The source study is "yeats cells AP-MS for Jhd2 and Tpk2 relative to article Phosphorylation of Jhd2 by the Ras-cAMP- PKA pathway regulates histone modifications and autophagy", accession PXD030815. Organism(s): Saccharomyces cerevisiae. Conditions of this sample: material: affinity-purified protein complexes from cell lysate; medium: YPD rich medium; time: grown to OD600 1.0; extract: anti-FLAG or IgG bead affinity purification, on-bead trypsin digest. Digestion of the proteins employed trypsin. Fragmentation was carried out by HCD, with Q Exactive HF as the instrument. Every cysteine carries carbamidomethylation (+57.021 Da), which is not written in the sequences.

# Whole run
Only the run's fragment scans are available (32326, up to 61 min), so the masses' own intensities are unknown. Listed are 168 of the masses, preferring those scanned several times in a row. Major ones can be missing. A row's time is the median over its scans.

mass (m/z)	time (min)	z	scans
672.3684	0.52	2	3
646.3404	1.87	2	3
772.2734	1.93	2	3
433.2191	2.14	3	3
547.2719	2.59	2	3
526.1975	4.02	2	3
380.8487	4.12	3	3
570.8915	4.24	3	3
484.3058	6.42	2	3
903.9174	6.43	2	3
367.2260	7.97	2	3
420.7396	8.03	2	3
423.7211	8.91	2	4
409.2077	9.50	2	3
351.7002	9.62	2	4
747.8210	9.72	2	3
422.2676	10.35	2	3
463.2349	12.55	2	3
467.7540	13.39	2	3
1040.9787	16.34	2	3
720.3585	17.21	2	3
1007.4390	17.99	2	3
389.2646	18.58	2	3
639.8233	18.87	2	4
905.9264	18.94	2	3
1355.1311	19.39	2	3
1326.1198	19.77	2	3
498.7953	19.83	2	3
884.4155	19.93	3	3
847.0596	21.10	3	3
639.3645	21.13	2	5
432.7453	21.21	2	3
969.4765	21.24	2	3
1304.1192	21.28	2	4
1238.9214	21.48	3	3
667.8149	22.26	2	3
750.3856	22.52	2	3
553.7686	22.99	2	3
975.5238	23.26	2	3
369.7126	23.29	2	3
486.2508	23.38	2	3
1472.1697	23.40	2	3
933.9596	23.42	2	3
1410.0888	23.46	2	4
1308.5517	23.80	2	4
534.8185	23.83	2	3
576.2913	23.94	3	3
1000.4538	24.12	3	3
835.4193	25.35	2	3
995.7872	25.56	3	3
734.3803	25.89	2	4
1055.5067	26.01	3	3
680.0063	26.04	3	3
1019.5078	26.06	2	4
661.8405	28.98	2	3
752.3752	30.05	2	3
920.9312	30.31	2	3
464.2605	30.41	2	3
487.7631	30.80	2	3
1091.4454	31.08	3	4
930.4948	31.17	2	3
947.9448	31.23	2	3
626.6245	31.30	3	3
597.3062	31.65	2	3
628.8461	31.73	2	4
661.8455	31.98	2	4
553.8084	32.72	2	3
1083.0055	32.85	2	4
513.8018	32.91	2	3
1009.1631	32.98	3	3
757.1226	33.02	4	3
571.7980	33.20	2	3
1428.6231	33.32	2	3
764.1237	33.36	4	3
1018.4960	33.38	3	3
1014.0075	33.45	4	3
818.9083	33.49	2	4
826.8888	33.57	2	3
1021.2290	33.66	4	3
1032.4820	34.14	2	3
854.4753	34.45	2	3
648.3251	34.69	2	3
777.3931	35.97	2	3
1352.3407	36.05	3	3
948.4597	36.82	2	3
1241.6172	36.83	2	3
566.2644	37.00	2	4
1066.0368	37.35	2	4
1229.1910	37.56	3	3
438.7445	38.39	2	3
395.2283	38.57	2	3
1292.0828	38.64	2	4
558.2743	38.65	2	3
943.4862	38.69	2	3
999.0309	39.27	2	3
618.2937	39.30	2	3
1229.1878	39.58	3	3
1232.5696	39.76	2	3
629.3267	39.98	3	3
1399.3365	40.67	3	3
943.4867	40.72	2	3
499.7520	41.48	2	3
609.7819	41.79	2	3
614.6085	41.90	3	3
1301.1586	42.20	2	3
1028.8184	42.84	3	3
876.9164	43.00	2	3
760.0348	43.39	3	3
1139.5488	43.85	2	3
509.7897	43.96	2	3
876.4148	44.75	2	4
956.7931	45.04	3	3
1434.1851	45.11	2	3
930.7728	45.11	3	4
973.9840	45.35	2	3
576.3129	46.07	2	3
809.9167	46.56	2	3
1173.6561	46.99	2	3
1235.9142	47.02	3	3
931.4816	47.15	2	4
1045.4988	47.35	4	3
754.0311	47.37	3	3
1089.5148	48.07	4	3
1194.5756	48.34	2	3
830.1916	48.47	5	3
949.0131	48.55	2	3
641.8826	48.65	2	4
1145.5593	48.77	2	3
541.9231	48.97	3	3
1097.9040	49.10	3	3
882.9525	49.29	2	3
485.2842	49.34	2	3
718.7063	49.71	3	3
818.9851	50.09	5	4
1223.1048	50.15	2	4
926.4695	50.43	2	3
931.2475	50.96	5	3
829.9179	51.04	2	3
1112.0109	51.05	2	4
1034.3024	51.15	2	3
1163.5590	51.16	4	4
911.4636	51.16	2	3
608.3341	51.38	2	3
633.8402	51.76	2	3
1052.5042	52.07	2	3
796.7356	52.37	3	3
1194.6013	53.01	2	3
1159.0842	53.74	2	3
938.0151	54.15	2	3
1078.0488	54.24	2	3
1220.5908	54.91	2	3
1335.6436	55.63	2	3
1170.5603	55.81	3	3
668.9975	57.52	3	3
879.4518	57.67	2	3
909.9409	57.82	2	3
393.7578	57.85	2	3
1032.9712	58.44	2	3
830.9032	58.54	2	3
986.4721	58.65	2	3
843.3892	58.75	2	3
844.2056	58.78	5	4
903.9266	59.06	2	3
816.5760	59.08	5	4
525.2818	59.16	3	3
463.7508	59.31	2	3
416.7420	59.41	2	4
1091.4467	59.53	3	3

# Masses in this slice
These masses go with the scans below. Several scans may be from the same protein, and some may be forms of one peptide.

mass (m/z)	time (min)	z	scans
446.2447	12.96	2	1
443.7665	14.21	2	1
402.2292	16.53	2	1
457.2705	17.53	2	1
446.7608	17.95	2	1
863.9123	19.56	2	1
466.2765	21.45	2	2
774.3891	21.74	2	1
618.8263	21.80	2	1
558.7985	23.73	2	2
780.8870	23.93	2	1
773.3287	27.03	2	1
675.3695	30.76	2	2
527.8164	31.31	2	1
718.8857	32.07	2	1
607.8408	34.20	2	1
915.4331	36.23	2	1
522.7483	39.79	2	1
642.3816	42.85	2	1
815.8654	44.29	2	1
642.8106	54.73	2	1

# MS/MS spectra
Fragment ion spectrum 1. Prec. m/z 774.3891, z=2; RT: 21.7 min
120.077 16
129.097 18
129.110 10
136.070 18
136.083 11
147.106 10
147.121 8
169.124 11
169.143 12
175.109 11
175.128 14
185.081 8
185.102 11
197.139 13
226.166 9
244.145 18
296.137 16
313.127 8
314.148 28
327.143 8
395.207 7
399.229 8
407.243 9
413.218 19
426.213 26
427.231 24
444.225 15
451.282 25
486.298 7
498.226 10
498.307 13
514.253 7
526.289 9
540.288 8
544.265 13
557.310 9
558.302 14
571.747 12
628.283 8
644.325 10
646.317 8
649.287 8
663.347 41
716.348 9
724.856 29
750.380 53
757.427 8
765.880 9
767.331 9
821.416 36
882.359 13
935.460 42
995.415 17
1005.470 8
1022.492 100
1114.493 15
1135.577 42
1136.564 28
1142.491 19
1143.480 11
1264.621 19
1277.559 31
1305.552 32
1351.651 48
Match: VPSELSNASPDYIR
Estimated probability: 0.99
From: Protein transport protein SEC24 (SEC24, P40482)
Marked peaks: 663.347 (y5+), 750.380 (y6+), 821.416 (y7+), 935.460 (y8+), 1022.492 (y9+), 1135.577 (y10+), 1264.621 (y11+), 1351.651 (y12+), 724.856 (y13++), 526.289 (b5+), 646.317 (y5-NH3+), 1005.470 (y9-NH3+), 716.348 (y13-NH3++), 765.880 (parent-NH3++), 514.253 (internal PSELS)

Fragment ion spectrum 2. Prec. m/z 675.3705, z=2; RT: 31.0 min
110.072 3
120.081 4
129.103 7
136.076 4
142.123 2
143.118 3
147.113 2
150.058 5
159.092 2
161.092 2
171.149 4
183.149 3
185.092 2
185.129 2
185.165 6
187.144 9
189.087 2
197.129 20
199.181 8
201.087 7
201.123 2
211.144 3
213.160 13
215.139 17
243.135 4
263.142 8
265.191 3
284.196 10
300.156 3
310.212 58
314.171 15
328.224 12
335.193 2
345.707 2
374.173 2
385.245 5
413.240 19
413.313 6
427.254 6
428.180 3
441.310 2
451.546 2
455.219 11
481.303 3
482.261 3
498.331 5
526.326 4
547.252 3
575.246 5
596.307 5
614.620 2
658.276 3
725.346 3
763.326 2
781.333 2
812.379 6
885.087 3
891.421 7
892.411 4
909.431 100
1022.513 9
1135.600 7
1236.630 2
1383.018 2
Match: ITLIPSENFTSK
Estimated probability: 0.99
From: Serine hydroxymethyltransferase, mitochondrial (SHM1, P37292)
Marked peaks: 147.113 (y1+), 335.193 (y3+), 482.261 (y4+), 596.307 (y5+), 725.346 (y6+), 812.379 (y7+), 909.431 (y8+), 455.219 (y8++), 1022.513 (y9+), 1135.600 (y10+), 215.139 (b2+), 328.224 (b3+), 441.310 (b4+), 129.103 (y1-H2O+), 891.421 (y8-H2O+), 892.411 (y8-NH3+), 197.129 (b2-H2O+), 310.212 (b3-H2O+), 187.144 (a2+), 413.313 (a4+), 161.092 (internal TS-CO), 183.149 (internal IP-CO), 185.092 (internal PS), 189.087 (internal TS), 211.144 (internal IP), 428.180 (internal PSEN), 575.246 (internal PSENF), 120.081 (immonium F)

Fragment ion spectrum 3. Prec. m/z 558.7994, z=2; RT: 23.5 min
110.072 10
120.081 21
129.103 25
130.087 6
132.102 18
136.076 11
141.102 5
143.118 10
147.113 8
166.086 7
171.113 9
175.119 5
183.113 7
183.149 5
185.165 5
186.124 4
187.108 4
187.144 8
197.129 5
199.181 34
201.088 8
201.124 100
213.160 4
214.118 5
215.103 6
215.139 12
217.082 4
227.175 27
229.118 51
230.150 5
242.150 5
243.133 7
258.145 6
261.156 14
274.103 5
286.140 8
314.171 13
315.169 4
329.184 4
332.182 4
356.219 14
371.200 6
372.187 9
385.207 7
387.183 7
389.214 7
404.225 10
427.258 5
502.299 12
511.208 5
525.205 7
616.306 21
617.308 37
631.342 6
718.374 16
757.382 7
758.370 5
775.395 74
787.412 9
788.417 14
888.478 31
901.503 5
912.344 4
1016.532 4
Match: DLLGSELQNK
Estimated probability: 0.99
From: Serine hydroxymethyltransferase, mitochondrial (SHM1, P37292)
Marked peaks: 147.113 (y1+), 261.156 (y2+), 389.214 (y3+), 502.299 (y4+), 631.342 (y5+), 718.374 (y6+), 775.395 (y7+), 888.478 (y8+), 229.118 (b2+), 129.103 (y1-H2O+), 130.087 (y1-NH3+), 372.187 (y3-NH3+), 757.382 (y7-H2O+), 758.370 (y7-NH3+), 201.124 (a2+), 143.118 (internal LG-CO), 171.113 (internal LG), 199.181 (internal LL-CO), 215.139 (internal EL-CO), 217.082 (internal SE), 227.175 (internal LL), 242.150 (internal LQ), 243.133 (internal EL), 258.145 (internal LGS), 274.103 (internal GSE)

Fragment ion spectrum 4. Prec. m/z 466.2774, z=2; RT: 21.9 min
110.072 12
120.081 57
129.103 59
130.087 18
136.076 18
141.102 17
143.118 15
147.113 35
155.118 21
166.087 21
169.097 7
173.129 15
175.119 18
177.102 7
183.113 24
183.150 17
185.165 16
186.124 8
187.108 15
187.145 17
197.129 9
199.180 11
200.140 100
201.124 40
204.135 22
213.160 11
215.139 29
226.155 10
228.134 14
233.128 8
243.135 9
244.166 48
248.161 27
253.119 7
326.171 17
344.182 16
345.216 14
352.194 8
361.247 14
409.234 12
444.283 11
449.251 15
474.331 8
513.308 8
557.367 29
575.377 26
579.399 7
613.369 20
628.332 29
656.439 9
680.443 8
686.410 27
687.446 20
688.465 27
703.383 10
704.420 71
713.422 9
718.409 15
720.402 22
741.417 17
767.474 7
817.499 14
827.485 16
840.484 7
Match: NIETLLTK
Estimated probability: 0.99
From: Protein transport protein SEC24 (SEC24, P40482)
Marked peaks: 147.113 (y1+), 248.161 (y2+), 361.247 (y3+), 474.331 (y4+), 575.377 (y5+), 704.420 (y6+), 817.499 (y7+), 228.134 (b2+), 129.103 (y1-H2O+), 130.087 (y1-NH3+), 557.367 (y5-H2O+), 686.410 (y6-H2O+), 200.140 (a2+), 326.171 (internal IET-H2O), 344.182 (internal IET)

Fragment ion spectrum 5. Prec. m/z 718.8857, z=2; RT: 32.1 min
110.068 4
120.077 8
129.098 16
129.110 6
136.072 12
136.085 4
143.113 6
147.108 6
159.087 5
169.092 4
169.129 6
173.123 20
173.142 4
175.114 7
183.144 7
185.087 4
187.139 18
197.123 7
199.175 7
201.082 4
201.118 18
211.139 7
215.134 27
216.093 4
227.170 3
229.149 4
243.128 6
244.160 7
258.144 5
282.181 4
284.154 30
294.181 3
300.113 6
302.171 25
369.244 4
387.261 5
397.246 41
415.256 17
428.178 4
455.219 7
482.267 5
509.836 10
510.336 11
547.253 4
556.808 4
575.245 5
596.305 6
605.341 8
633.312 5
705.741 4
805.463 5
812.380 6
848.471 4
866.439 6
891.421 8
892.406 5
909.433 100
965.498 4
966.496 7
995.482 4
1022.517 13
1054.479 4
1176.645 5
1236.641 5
Relative to scan 2, the neutral mass is about 87.03 Da heavier. Recurring here: that scan's y5+, y7+, y8+, y8++ and y9+. Moved by the same mass: scan 2's b2+ to 302.171 (b3+ here), b3+ to 415.256 (b4+ here).
Match: SITLIPSENFTSK
Estimated probability: 0.99
From: Serine hydroxymethyltransferase, mitochondrial (SHM1, P37292)
Marked peaks: 596.305 (y5+), 812.380 (y7+), 909.433 (y8+), 455.219 (y8++), 1022.517 (y9+), 1236.641 (y11+), 302.171 (b3+), 415.256 (b4+), 891.421 (y8-H2O+), 892.406 (y8-NH3+), 397.246 (b4-H2O+), 387.261 (a4+), 428.178 (internal PSEN), 575.245 (internal PSENF)

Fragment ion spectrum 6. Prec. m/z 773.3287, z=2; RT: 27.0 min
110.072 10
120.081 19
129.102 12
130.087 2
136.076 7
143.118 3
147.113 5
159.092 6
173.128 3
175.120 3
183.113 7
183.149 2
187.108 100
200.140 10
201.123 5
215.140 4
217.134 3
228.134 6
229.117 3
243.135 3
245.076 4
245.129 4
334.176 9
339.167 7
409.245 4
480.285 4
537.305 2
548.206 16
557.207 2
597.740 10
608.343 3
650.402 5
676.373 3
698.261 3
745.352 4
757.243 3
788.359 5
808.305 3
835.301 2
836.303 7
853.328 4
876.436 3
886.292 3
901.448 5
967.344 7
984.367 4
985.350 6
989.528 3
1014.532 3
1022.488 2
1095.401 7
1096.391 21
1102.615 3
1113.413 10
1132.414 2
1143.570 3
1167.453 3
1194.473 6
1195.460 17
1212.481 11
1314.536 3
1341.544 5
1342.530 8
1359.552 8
Match: QVEDEDHMEVFPA
Estimated probability: 0.99
From: Heat shock protein homolog SSE1 (SSE1, P32589)
Marked peaks: 187.108 (y2+), 334.176 (y3+), 228.134 (b2+), 853.328 (b7+), 984.367 (b8+), 1113.413 (b9+), 557.207 (b9++), 1212.481 (b10+), 1359.552 (b11+), 339.167 (b3-H2O+), 698.261 (b6-H2O+), 836.303 (b7-NH3+), 967.344 (b8-NH3+), 1095.401 (b9-H2O+), 1096.391 (b9-NH3+), 548.206 (b9-H2O++), 1194.473 (b10-H2O+), 1195.460 (b10-NH3+), 597.740 (b10-H2O++), 1341.544 (b11-H2O+), 1342.530 (b11-NH3+), 200.140 (a2+), 201.123 (internal VE-CO), 217.134 (internal FP-CO), 229.117 (internal VE), 245.076 (internal ED), 245.129 (internal FP), 110.072 (immonium H), 120.081 (immonium F)

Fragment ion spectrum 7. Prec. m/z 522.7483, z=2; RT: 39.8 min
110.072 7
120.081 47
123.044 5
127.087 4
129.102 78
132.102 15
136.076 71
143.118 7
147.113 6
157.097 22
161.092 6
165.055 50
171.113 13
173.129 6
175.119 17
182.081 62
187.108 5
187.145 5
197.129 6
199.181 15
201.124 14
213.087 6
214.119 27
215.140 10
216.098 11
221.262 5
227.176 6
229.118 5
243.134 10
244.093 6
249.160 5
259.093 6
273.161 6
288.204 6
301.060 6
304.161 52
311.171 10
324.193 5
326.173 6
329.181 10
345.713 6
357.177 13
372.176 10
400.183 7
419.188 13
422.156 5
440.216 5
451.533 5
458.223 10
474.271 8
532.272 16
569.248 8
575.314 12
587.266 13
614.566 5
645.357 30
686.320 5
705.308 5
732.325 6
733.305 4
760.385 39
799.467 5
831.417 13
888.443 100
Match: NTLEEYIY
Estimated probability: 0.98
From: Heat shock protein homolog SSE1 (SSE1, P32589)
Marked peaks: 182.081 (y1+), 216.098 (b2+), 329.181 (b3+), 458.223 (b4+), 587.266 (b5+), 311.171 (b3-H2O+), 440.216 (b4-H2O+), 732.325 (b6-H2O+), 733.305 (b6-NH3+), 372.176 (internal LEE), 422.156 (internal EEY), 136.076 (immonium Y)

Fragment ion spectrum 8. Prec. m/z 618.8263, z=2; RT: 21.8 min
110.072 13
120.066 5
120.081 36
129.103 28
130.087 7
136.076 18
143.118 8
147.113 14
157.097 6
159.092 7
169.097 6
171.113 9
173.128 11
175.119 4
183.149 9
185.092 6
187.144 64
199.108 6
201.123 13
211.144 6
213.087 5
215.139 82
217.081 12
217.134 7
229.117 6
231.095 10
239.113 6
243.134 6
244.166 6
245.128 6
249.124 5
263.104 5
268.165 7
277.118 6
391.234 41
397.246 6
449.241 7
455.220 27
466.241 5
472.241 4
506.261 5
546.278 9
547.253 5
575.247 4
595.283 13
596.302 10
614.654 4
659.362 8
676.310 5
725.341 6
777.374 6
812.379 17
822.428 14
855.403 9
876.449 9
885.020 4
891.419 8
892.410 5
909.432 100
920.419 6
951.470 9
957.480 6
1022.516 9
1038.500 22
Relative to scan 2, this peptide measures about 113.09 Da lighter. Recurring here: scan 2's y1+, y5+, y6+, y7+, y8+, y8++ and y9+. Shifted by that mass: that scan's b3+ to 215.139 (b2+ here).
Match: TLIPSENFTSK
Estimated probability: 0.99
From: Serine hydroxymethyltransferase, mitochondrial (SHM1, P37292)
Marked peaks: 147.113 (y1+), 596.302 (y5+), 725.341 (y6+), 812.379 (y7+), 909.432 (y8+), 455.220 (y8++), 1022.516 (y9+), 215.139 (b2+), 129.103 (y1-H2O+), 130.087 (y1-NH3+), 891.419 (y8-H2O+), 892.410 (y8-NH3+), 187.144 (a2+), 157.097 (internal PS-CO), 183.149 (internal IP-CO), 185.092 (internal PS), 211.144 (internal IP), 217.081 (internal SE), 249.124 (internal FT), 575.247 (internal PSENF), 120.081 (immonium F)

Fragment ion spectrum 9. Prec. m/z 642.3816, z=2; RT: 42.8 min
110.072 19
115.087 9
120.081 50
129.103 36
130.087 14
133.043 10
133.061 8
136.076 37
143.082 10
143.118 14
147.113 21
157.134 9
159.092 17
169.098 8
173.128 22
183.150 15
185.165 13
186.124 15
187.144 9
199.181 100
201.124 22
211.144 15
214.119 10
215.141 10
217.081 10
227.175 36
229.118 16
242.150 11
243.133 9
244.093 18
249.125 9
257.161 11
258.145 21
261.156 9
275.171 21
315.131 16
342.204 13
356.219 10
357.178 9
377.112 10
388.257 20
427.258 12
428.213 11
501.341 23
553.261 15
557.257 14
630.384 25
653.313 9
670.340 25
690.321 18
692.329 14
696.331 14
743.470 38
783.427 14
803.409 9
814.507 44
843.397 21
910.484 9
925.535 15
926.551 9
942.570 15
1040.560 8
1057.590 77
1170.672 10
Match: LLDQALELIQK
Estimated probability: 0.99
From: T-complex protein 1 subunit epsilon (CCT5, P40413)
Marked peaks: 147.113 (y1+), 275.171 (y2+), 388.257 (y3+), 501.341 (y4+), 630.384 (y5+), 743.470 (y6+), 814.507 (y7+), 942.570 (y8+), 1057.590 (y9+), 1170.672 (y10+), 227.175 (b2+), 342.204 (b3+), 783.427 (b7+), 129.103 (y1-H2O+), 130.087 (y1-NH3+), 257.161 (y2-H2O+), 258.145 (y2-NH3+), 925.535 (y8-NH3+), 1040.560 (y9-NH3+), 199.181 (a2+), 201.124 (internal LD-CO), 215.141 (internal LE-CO), 229.118 (internal LD), 242.150 (internal IQ), 243.133 (internal LE), 244.093 (internal DQ), 315.131 (internal DQA), 356.219 (internal LEL), 357.178 (internal LDQ), 427.258 (internal ALEL), 428.213 (internal LDQA)

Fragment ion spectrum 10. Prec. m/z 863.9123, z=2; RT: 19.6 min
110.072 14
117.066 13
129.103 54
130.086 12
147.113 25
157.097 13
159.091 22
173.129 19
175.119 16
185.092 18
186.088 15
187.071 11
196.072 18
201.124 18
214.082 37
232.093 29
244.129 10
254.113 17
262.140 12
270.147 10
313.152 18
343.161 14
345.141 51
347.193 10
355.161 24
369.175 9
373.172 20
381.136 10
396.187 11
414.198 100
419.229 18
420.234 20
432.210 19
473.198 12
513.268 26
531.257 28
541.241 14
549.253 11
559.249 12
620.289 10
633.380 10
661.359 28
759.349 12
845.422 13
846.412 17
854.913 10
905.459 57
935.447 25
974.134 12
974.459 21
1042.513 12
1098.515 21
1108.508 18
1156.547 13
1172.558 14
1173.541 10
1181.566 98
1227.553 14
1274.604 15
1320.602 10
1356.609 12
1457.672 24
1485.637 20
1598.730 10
Match: KLEEEYAPFASDAEK
Estimated probability: 0.99
From: Heat shock protein homolog SSE1 (SSE1, P32589)
Marked peaks: 147.113 (y1+), 347.193 (y3+), 549.253 (y5+), 620.289 (y6+), 935.447 (y9+), 1098.515 (y10+), 1227.553 (y11+), 1356.609 (y12+), 1485.637 (y13+), 1598.730 (y14+), 432.210 (b7++), 129.103 (y1-H2O+), 130.086 (y1-NH3+), 541.241 (y10-NH3++), 854.913 (parent-H2O++)

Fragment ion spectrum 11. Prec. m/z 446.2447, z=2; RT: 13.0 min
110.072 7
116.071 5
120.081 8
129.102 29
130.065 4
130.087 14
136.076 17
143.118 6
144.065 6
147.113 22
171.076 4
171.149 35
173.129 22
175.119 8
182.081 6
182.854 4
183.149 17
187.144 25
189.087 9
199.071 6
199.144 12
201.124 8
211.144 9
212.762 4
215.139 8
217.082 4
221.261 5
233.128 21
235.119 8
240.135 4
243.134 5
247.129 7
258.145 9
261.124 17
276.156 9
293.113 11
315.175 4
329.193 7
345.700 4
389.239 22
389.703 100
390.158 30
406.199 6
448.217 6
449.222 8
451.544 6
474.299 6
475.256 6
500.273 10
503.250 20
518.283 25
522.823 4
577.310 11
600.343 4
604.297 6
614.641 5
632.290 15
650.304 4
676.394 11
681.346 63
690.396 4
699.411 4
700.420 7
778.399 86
Match: IPYELEK
Estimated probability: 0.99
From: Serine hydroxymethyltransferase, mitochondrial (SHM1, P37292)
Marked peaks: 147.113 (y1+), 276.156 (y2+), 389.239 (y3+), 518.283 (y4+), 681.346 (y5+), 778.399 (y6+), 389.703 (y6++), 211.144 (b2+), 503.250 (b4+), 129.102 (y1-H2O+), 130.087 (y1-NH3+), 258.145 (y2-H2O+), 500.273 (y4-H2O+), 183.149 (a2+), 475.256 (a4+), 215.139 (internal EL-CO), 233.128 (internal PY-CO), 243.134 (internal EL), 261.124 (internal PY), 293.113 (internal YE), 406.199 (internal YEL), 632.290 (internal PYELE), 136.076 (immonium Y)

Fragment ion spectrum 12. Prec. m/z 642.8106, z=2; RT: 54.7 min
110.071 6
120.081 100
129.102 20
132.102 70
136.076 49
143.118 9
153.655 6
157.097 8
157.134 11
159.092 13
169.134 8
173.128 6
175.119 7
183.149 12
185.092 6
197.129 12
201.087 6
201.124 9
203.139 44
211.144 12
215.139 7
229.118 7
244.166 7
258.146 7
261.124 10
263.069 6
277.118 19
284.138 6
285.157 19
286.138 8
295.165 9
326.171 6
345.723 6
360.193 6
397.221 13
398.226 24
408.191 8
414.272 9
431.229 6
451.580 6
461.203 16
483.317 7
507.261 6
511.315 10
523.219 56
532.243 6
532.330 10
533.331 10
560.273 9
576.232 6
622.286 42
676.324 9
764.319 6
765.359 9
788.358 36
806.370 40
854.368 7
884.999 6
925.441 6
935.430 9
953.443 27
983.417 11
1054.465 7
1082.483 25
Match: VPYFDPSFEAL
Estimated probability: 0.99
From: Reduced viability upon starvation protein 161 (RVS161, P25343)
Marked peaks: 132.102 (y1+), 203.139 (y2+), 197.129 (b2+), 360.193 (b3+), 507.261 (b4+), 622.286 (b5+), 806.370 (b7+), 953.443 (b8+), 1082.483 (b9+), 788.358 (b7-H2O+), 935.430 (b8-H2O+), 169.134 (a2+), 925.441 (a8+), 157.097 (internal PS-CO), 185.092 (internal PS), 201.087 (internal EA), 261.124 (internal PY), 277.118 (internal FE), 408.191 (internal PYF), 461.203 (internal PSFE), 523.219 (internal PYFD), 532.243 (internal PSFEA), 120.081 (immonium F), 136.076 (immonium Y)

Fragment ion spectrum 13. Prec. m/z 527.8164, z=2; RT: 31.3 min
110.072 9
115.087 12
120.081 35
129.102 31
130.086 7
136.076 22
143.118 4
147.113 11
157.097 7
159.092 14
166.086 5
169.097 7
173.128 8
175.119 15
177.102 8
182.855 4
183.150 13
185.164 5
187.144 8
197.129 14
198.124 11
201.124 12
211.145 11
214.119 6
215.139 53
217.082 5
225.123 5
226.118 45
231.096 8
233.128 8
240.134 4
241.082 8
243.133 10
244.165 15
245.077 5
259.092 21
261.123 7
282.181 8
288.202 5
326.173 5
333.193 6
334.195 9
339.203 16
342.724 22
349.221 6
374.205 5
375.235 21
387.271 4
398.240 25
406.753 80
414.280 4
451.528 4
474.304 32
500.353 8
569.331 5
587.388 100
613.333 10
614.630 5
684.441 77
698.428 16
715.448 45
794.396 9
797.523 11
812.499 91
Match: ELPQLVSLR
Estimated probability: 0.99
From: Reduced viability upon starvation protein 161 (RVS161, P25343)
Marked peaks: 175.119 (y1+), 288.202 (y2+), 375.235 (y3+), 474.304 (y4+), 587.388 (y5+), 715.448 (y6+), 812.499 (y7+), 406.753 (y7++), 243.133 (b2+), 349.221 (y6-H2O++), 398.240 (y7-NH3++), 225.123 (b2-H2O+), 215.139 (a2+), 173.128 (internal SL-CO), 183.150 (internal LP-CO), 198.124 (internal PQ-CO), 201.124 (internal SL), 211.145 (internal LP), 226.118 (internal PQ), 339.203 (internal LPQ)

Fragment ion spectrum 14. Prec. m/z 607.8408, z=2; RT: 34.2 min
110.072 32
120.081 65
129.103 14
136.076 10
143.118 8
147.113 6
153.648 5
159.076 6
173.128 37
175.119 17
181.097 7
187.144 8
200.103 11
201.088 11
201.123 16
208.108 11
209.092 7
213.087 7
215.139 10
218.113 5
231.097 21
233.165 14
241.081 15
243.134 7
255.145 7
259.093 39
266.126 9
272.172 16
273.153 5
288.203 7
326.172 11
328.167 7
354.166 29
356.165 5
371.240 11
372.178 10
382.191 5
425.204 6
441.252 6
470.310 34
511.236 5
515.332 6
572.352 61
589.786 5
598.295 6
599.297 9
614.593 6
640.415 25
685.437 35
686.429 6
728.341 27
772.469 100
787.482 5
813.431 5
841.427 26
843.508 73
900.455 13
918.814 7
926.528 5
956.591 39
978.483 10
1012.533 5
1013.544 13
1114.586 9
Match: EELASLGNIIR
Estimated probability: 0.99
From: Heat shock protein homolog SSE1 (SSE1, P32589) (or a close relative)
Marked peaks: 175.119 (y1+), 288.203 (y2+), 515.332 (y4+), 572.352 (y5+), 685.437 (y6+), 772.469 (y7+), 843.508 (y8+), 956.591 (y9+), 259.093 (b2+), 372.178 (b3+), 241.081 (b2-H2O+), 354.166 (b3-H2O+), 425.204 (b4-H2O+), 231.097 (a2+), 159.076 (internal AS), 173.128 (internal SL-CO), 201.123 (internal SL), 215.139 (internal EL-CO), 243.134 (internal EL)

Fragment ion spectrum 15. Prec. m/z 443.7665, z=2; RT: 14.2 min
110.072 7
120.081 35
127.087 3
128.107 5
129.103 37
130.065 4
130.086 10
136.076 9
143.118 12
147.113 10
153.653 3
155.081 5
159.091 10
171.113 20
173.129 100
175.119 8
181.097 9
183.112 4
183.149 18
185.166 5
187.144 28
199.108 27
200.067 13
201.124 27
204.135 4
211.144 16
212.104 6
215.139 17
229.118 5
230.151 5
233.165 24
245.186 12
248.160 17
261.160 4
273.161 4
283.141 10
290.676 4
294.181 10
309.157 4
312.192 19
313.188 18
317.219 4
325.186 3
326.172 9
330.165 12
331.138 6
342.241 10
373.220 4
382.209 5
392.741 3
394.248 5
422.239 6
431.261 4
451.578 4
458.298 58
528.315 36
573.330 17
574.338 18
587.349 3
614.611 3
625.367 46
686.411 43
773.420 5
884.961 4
Match: TVLDPITK
Estimated probability: 0.99
From: Reduced viability upon starvation protein 161 (RVS161, P25343)
Marked peaks: 147.113 (y1+), 248.160 (y2+), 458.298 (y4+), 573.330 (y5+), 686.411 (y6+), 201.124 (b2+), 129.103 (y1-H2O+), 130.086 (y1-NH3+), 230.151 (y2-H2O+), 183.112 (b2-H2O+), 173.129 (a2+), 294.181 (internal PIT-H2O), 312.192 (internal PIT), 326.172 (internal LDP)

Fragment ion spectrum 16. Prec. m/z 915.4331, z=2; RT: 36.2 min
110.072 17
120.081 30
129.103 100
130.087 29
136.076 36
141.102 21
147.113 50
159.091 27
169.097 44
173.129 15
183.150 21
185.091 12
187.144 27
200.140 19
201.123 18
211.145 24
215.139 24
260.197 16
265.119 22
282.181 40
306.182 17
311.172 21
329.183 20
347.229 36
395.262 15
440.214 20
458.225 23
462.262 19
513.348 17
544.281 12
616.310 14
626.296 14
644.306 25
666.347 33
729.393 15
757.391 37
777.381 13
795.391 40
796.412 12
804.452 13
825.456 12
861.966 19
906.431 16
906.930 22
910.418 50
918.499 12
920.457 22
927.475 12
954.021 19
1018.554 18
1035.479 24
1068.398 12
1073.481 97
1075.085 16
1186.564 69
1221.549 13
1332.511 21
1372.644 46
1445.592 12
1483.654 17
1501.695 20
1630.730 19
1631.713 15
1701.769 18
Match: KAEEWLYDEGFDSIK
Estimated probability: 0.99
From: Heat shock protein homolog SSE1 (SSE1, P32589)
Marked peaks: 147.113 (y1+), 260.197 (y2+), 347.229 (y3+), 462.262 (y4+), 666.347 (y6+), 795.391 (y7+), 910.418 (y8+), 1073.481 (y9+), 1186.564 (y10+), 1372.644 (y11+), 1501.695 (y12+), 1630.730 (y13+), 1701.769 (y14+), 200.140 (b2+), 329.183 (b3+), 458.225 (b4+), 644.306 (b5+), 757.391 (b6+), 920.457 (b7+), 1035.479 (b8+), 1221.549 (b10+), 1483.654 (b12+), 129.103 (y1-H2O+), 130.087 (y1-NH3+), 777.381 (y7-H2O+), 311.172 (b3-H2O+), 440.214 (b4-H2O+), 626.296 (b5-H2O+), 616.310 (a5+), 729.393 (a6+), 906.431 (parent-H2O++), 906.930 (parent-NH3++), 173.129 (internal SI-CO), 201.123 (internal SI), 120.081 (immonium F), 136.076 (immonium Y), 159.091 (immonium W)

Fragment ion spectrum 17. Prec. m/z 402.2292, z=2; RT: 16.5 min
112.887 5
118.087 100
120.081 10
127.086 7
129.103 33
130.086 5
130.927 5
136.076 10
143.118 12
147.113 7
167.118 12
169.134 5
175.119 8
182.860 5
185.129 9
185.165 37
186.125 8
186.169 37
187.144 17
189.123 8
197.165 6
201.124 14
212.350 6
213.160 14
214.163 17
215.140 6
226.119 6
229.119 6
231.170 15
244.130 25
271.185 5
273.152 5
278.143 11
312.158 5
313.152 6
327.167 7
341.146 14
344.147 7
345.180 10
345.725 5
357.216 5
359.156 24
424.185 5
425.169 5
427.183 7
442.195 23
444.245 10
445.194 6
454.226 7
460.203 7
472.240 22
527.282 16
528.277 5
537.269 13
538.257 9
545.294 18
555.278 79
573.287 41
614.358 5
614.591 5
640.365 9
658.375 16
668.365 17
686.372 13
Match: KDDLTIV
Estimated probability: 0.95
From: Heat shock protein homolog SSE1 (SSE1, P32589)
Marked peaks: 118.087 (y1+), 231.170 (y2+), 244.130 (b2+), 359.156 (b3+), 472.240 (b4+), 573.287 (b5+), 686.372 (b6+), 213.160 (y2-H2O+), 226.119 (b2-H2O+), 341.146 (b3-H2O+), 454.226 (b4-H2O+), 555.278 (b5-H2O+), 278.143 (b5-H2O++), 668.365 (b6-H2O+), 444.245 (a4+), 545.294 (a5+), 658.375 (a6+), 187.144 (internal LT-CO), 201.124 (internal DL-CO), 215.140 (internal LT), 229.119 (internal DL), 344.147 (internal DDL), 445.194 (internal DDLT)

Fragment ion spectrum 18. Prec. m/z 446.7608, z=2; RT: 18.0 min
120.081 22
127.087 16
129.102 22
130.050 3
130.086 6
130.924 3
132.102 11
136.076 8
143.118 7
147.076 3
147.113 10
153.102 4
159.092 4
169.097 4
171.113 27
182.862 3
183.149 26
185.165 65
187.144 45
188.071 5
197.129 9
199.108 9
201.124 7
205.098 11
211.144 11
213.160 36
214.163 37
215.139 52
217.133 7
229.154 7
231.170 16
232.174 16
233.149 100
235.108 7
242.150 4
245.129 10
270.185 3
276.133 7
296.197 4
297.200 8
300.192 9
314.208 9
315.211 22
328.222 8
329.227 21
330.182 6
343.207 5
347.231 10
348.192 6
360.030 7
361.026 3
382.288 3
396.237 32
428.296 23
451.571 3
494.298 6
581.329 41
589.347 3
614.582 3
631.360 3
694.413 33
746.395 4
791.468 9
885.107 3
Match: TPISFISK
Estimated probability: 0.99
From: Serine hydroxymethyltransferase, mitochondrial (SHM1, P37292)
Marked peaks: 147.113 (y1+), 347.231 (y3+), 494.298 (y4+), 581.329 (y5+), 694.413 (y6+), 791.468 (y7+), 396.237 (y7++), 199.108 (b2+), 129.102 (y1-H2O+), 130.086 (y1-NH3+), 171.113 (a2+), 330.182 (internal ISF-H2O), 348.192 (internal ISF), 120.081 (immonium F)

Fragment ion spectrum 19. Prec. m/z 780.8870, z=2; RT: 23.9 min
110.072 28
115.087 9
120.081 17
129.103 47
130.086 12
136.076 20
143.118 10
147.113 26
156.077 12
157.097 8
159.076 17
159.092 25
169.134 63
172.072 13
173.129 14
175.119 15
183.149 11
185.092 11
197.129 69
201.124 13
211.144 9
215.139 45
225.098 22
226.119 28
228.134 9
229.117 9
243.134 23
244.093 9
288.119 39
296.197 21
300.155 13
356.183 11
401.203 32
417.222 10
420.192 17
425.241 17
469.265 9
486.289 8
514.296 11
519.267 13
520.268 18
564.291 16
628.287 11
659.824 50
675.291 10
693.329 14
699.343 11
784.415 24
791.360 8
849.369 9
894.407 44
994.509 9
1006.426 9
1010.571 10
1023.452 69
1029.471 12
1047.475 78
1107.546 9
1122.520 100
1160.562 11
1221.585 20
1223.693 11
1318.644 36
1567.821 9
Match: EIPVVENSEFNQR
Estimated probability: 0.98
From: Protein transport protein SEC24 (SEC24, P40482)
Marked peaks: 175.119 (y1+), 417.222 (y3+), 564.291 (y4+), 693.329 (y5+), 894.407 (y7+), 1023.452 (y8+), 1122.520 (y9+), 1221.585 (y10+), 1318.644 (y11+), 659.824 (y11++), 243.134 (b2+), 1006.426 (y8-NH3+), 215.139 (a2+), 296.197 (internal PVV), 425.241 (internal PVVE), 120.081 (immonium F)

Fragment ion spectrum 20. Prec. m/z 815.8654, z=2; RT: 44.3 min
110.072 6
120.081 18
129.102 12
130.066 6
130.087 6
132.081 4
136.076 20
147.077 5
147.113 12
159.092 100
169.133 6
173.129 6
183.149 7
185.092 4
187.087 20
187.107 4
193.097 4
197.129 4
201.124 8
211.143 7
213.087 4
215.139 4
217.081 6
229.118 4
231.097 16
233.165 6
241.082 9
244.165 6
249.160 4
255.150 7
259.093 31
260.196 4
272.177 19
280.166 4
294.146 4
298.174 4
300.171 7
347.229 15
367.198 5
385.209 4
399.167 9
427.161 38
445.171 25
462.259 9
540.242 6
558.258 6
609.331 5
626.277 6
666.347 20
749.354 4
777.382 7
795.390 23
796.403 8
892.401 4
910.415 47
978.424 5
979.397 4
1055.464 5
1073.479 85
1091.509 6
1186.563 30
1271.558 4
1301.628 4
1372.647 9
Relative to scan 16, this peptide measures about 199.14 Da lighter. Shared peaks include that scan's y3+, y4+, y6+, y7+, y8+, y9+, y10+ and y11+. Moved by the same mass: scan 16's b4+ to 259.093 (b2+ here), b5+ to 445.171 (b3+ here), b6+ to 558.258 (b4+ here).
Match: EEWLYDEGFDSIK
Estimated probability: 0.99
From: Heat shock protein homolog SSE1 (SSE1, P32589)
Marked peaks: 147.113 (y1+), 260.196 (y2+), 347.229 (y3+), 462.259 (y4+), 609.331 (y5+), 666.347 (y6+), 795.390 (y7+), 910.415 (y8+), 1073.479 (y9+), 1186.563 (y10+), 1372.647 (y11+), 259.093 (b2+), 445.171 (b3+), 558.258 (b4+), 129.102 (y1-H2O+), 130.087 (y1-NH3+), 777.382 (y7-H2O+), 892.401 (y8-H2O+), 1055.464 (y9-H2O+), 241.082 (b2-H2O+), 427.161 (b3-H2O+), 540.242 (b4-H2O+), 231.097 (a2+), 173.129 (internal SI-CO), 201.124 (internal SI), 272.177 (internal WL-CO), 300.171 (internal WL), 120.081 (immonium F), 136.076 (immonium Y), 159.092 (immonium W)

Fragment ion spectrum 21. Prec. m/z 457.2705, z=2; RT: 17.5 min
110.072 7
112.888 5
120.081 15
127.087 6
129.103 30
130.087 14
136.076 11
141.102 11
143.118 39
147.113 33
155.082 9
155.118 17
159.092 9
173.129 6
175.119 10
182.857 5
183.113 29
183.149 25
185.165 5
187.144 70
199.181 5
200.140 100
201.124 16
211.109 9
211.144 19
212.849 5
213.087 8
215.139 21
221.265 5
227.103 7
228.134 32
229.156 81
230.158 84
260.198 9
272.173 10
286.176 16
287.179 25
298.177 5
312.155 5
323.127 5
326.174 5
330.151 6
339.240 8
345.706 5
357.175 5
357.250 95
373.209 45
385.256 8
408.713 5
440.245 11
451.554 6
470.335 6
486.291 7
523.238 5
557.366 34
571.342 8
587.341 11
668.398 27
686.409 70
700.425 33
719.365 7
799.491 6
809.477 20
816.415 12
Match: NLESLPLK
Estimated probability: 0.99
From: Protein transport protein SEC24 (SEC24, P40482)
Marked peaks: 147.113 (y1+), 260.198 (y2+), 357.250 (y3+), 470.335 (y4+), 557.366 (y5+), 686.409 (y6+), 799.491 (y7+), 228.134 (b2+), 357.175 (b3+), 129.103 (y1-H2O+), 130.087 (y1-NH3+), 339.240 (y3-H2O+), 668.398 (y6-H2O+), 211.109 (b2-NH3+), 200.140 (a2+), 298.177 (internal SLP)

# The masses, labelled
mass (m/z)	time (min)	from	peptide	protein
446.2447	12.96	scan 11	IPYELEK	SHM1
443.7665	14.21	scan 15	TVLDPITK	RVS161
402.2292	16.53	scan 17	KDDLTIV	SSE1
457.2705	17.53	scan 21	NLESLPLK	SEC24
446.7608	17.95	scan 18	TPISFISK	SHM1
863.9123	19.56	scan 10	KLEEEYAPFASDAEK	SSE1
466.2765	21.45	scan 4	NIETLLTK	SEC24
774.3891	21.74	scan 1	VPSELSNASPDYIR	SEC24
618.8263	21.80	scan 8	TLIPSENFTSK	SHM1
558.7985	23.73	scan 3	DLLGSELQNK	SHM1
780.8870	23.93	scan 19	EIPVVENSEFNQR	SEC24
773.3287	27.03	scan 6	QVEDEDHMEVFPA	SSE1
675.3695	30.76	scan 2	ITLIPSENFTSK	SHM1
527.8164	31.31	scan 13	ELPQLVSLR	RVS161
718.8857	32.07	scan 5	SITLIPSENFTSK	SHM1
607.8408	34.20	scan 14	EELASLGNIIR	SSE1 (or a close relative)
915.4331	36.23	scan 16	KAEEWLYDEGFDSIK	SSE1
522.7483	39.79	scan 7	NTLEEYIY	SSE1
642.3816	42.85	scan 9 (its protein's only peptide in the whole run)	LLDQALELIQK	CCT5 (rests on one peptide)
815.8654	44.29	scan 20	EEWLYDEGFDSIK	SSE1
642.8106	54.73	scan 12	VPYFDPSFEAL	RVS161

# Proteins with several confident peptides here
- Scans 1, 4, 19 and 21: 4 peptides of Protein transport protein SEC24 (SEC24, P40482). These scans cover residues 170-183, 402-409, 739-746 and 839-851 of its 926 residues.
- Scans 2, 3, 5, 8, 11 and 18: 6 peptides of Serine hydroxymethyltransferase, mitochondrial (SHM1, P37292). These scans cover residues 54-66, 70-79, 166-173 and 291-297 of its 490 residues.
- Scans 6, 7, 10, 14, 16, 17 and 20: 7 peptides of Heat shock protein homolog SSE1 (SSE1, P32589). These scans cover residues 409-421, 530-536, 572-579, 584-598, 607-621 and 629-639 of its 693 residues. 1 of the peptides could also come from a close relative.
- Scans 12, 13 and 15: 3 peptides of Reduced viability upon starvation protein 161 (RVS161, P25343). These scans cover residues 115-122 and 189-208 of its 265 residues.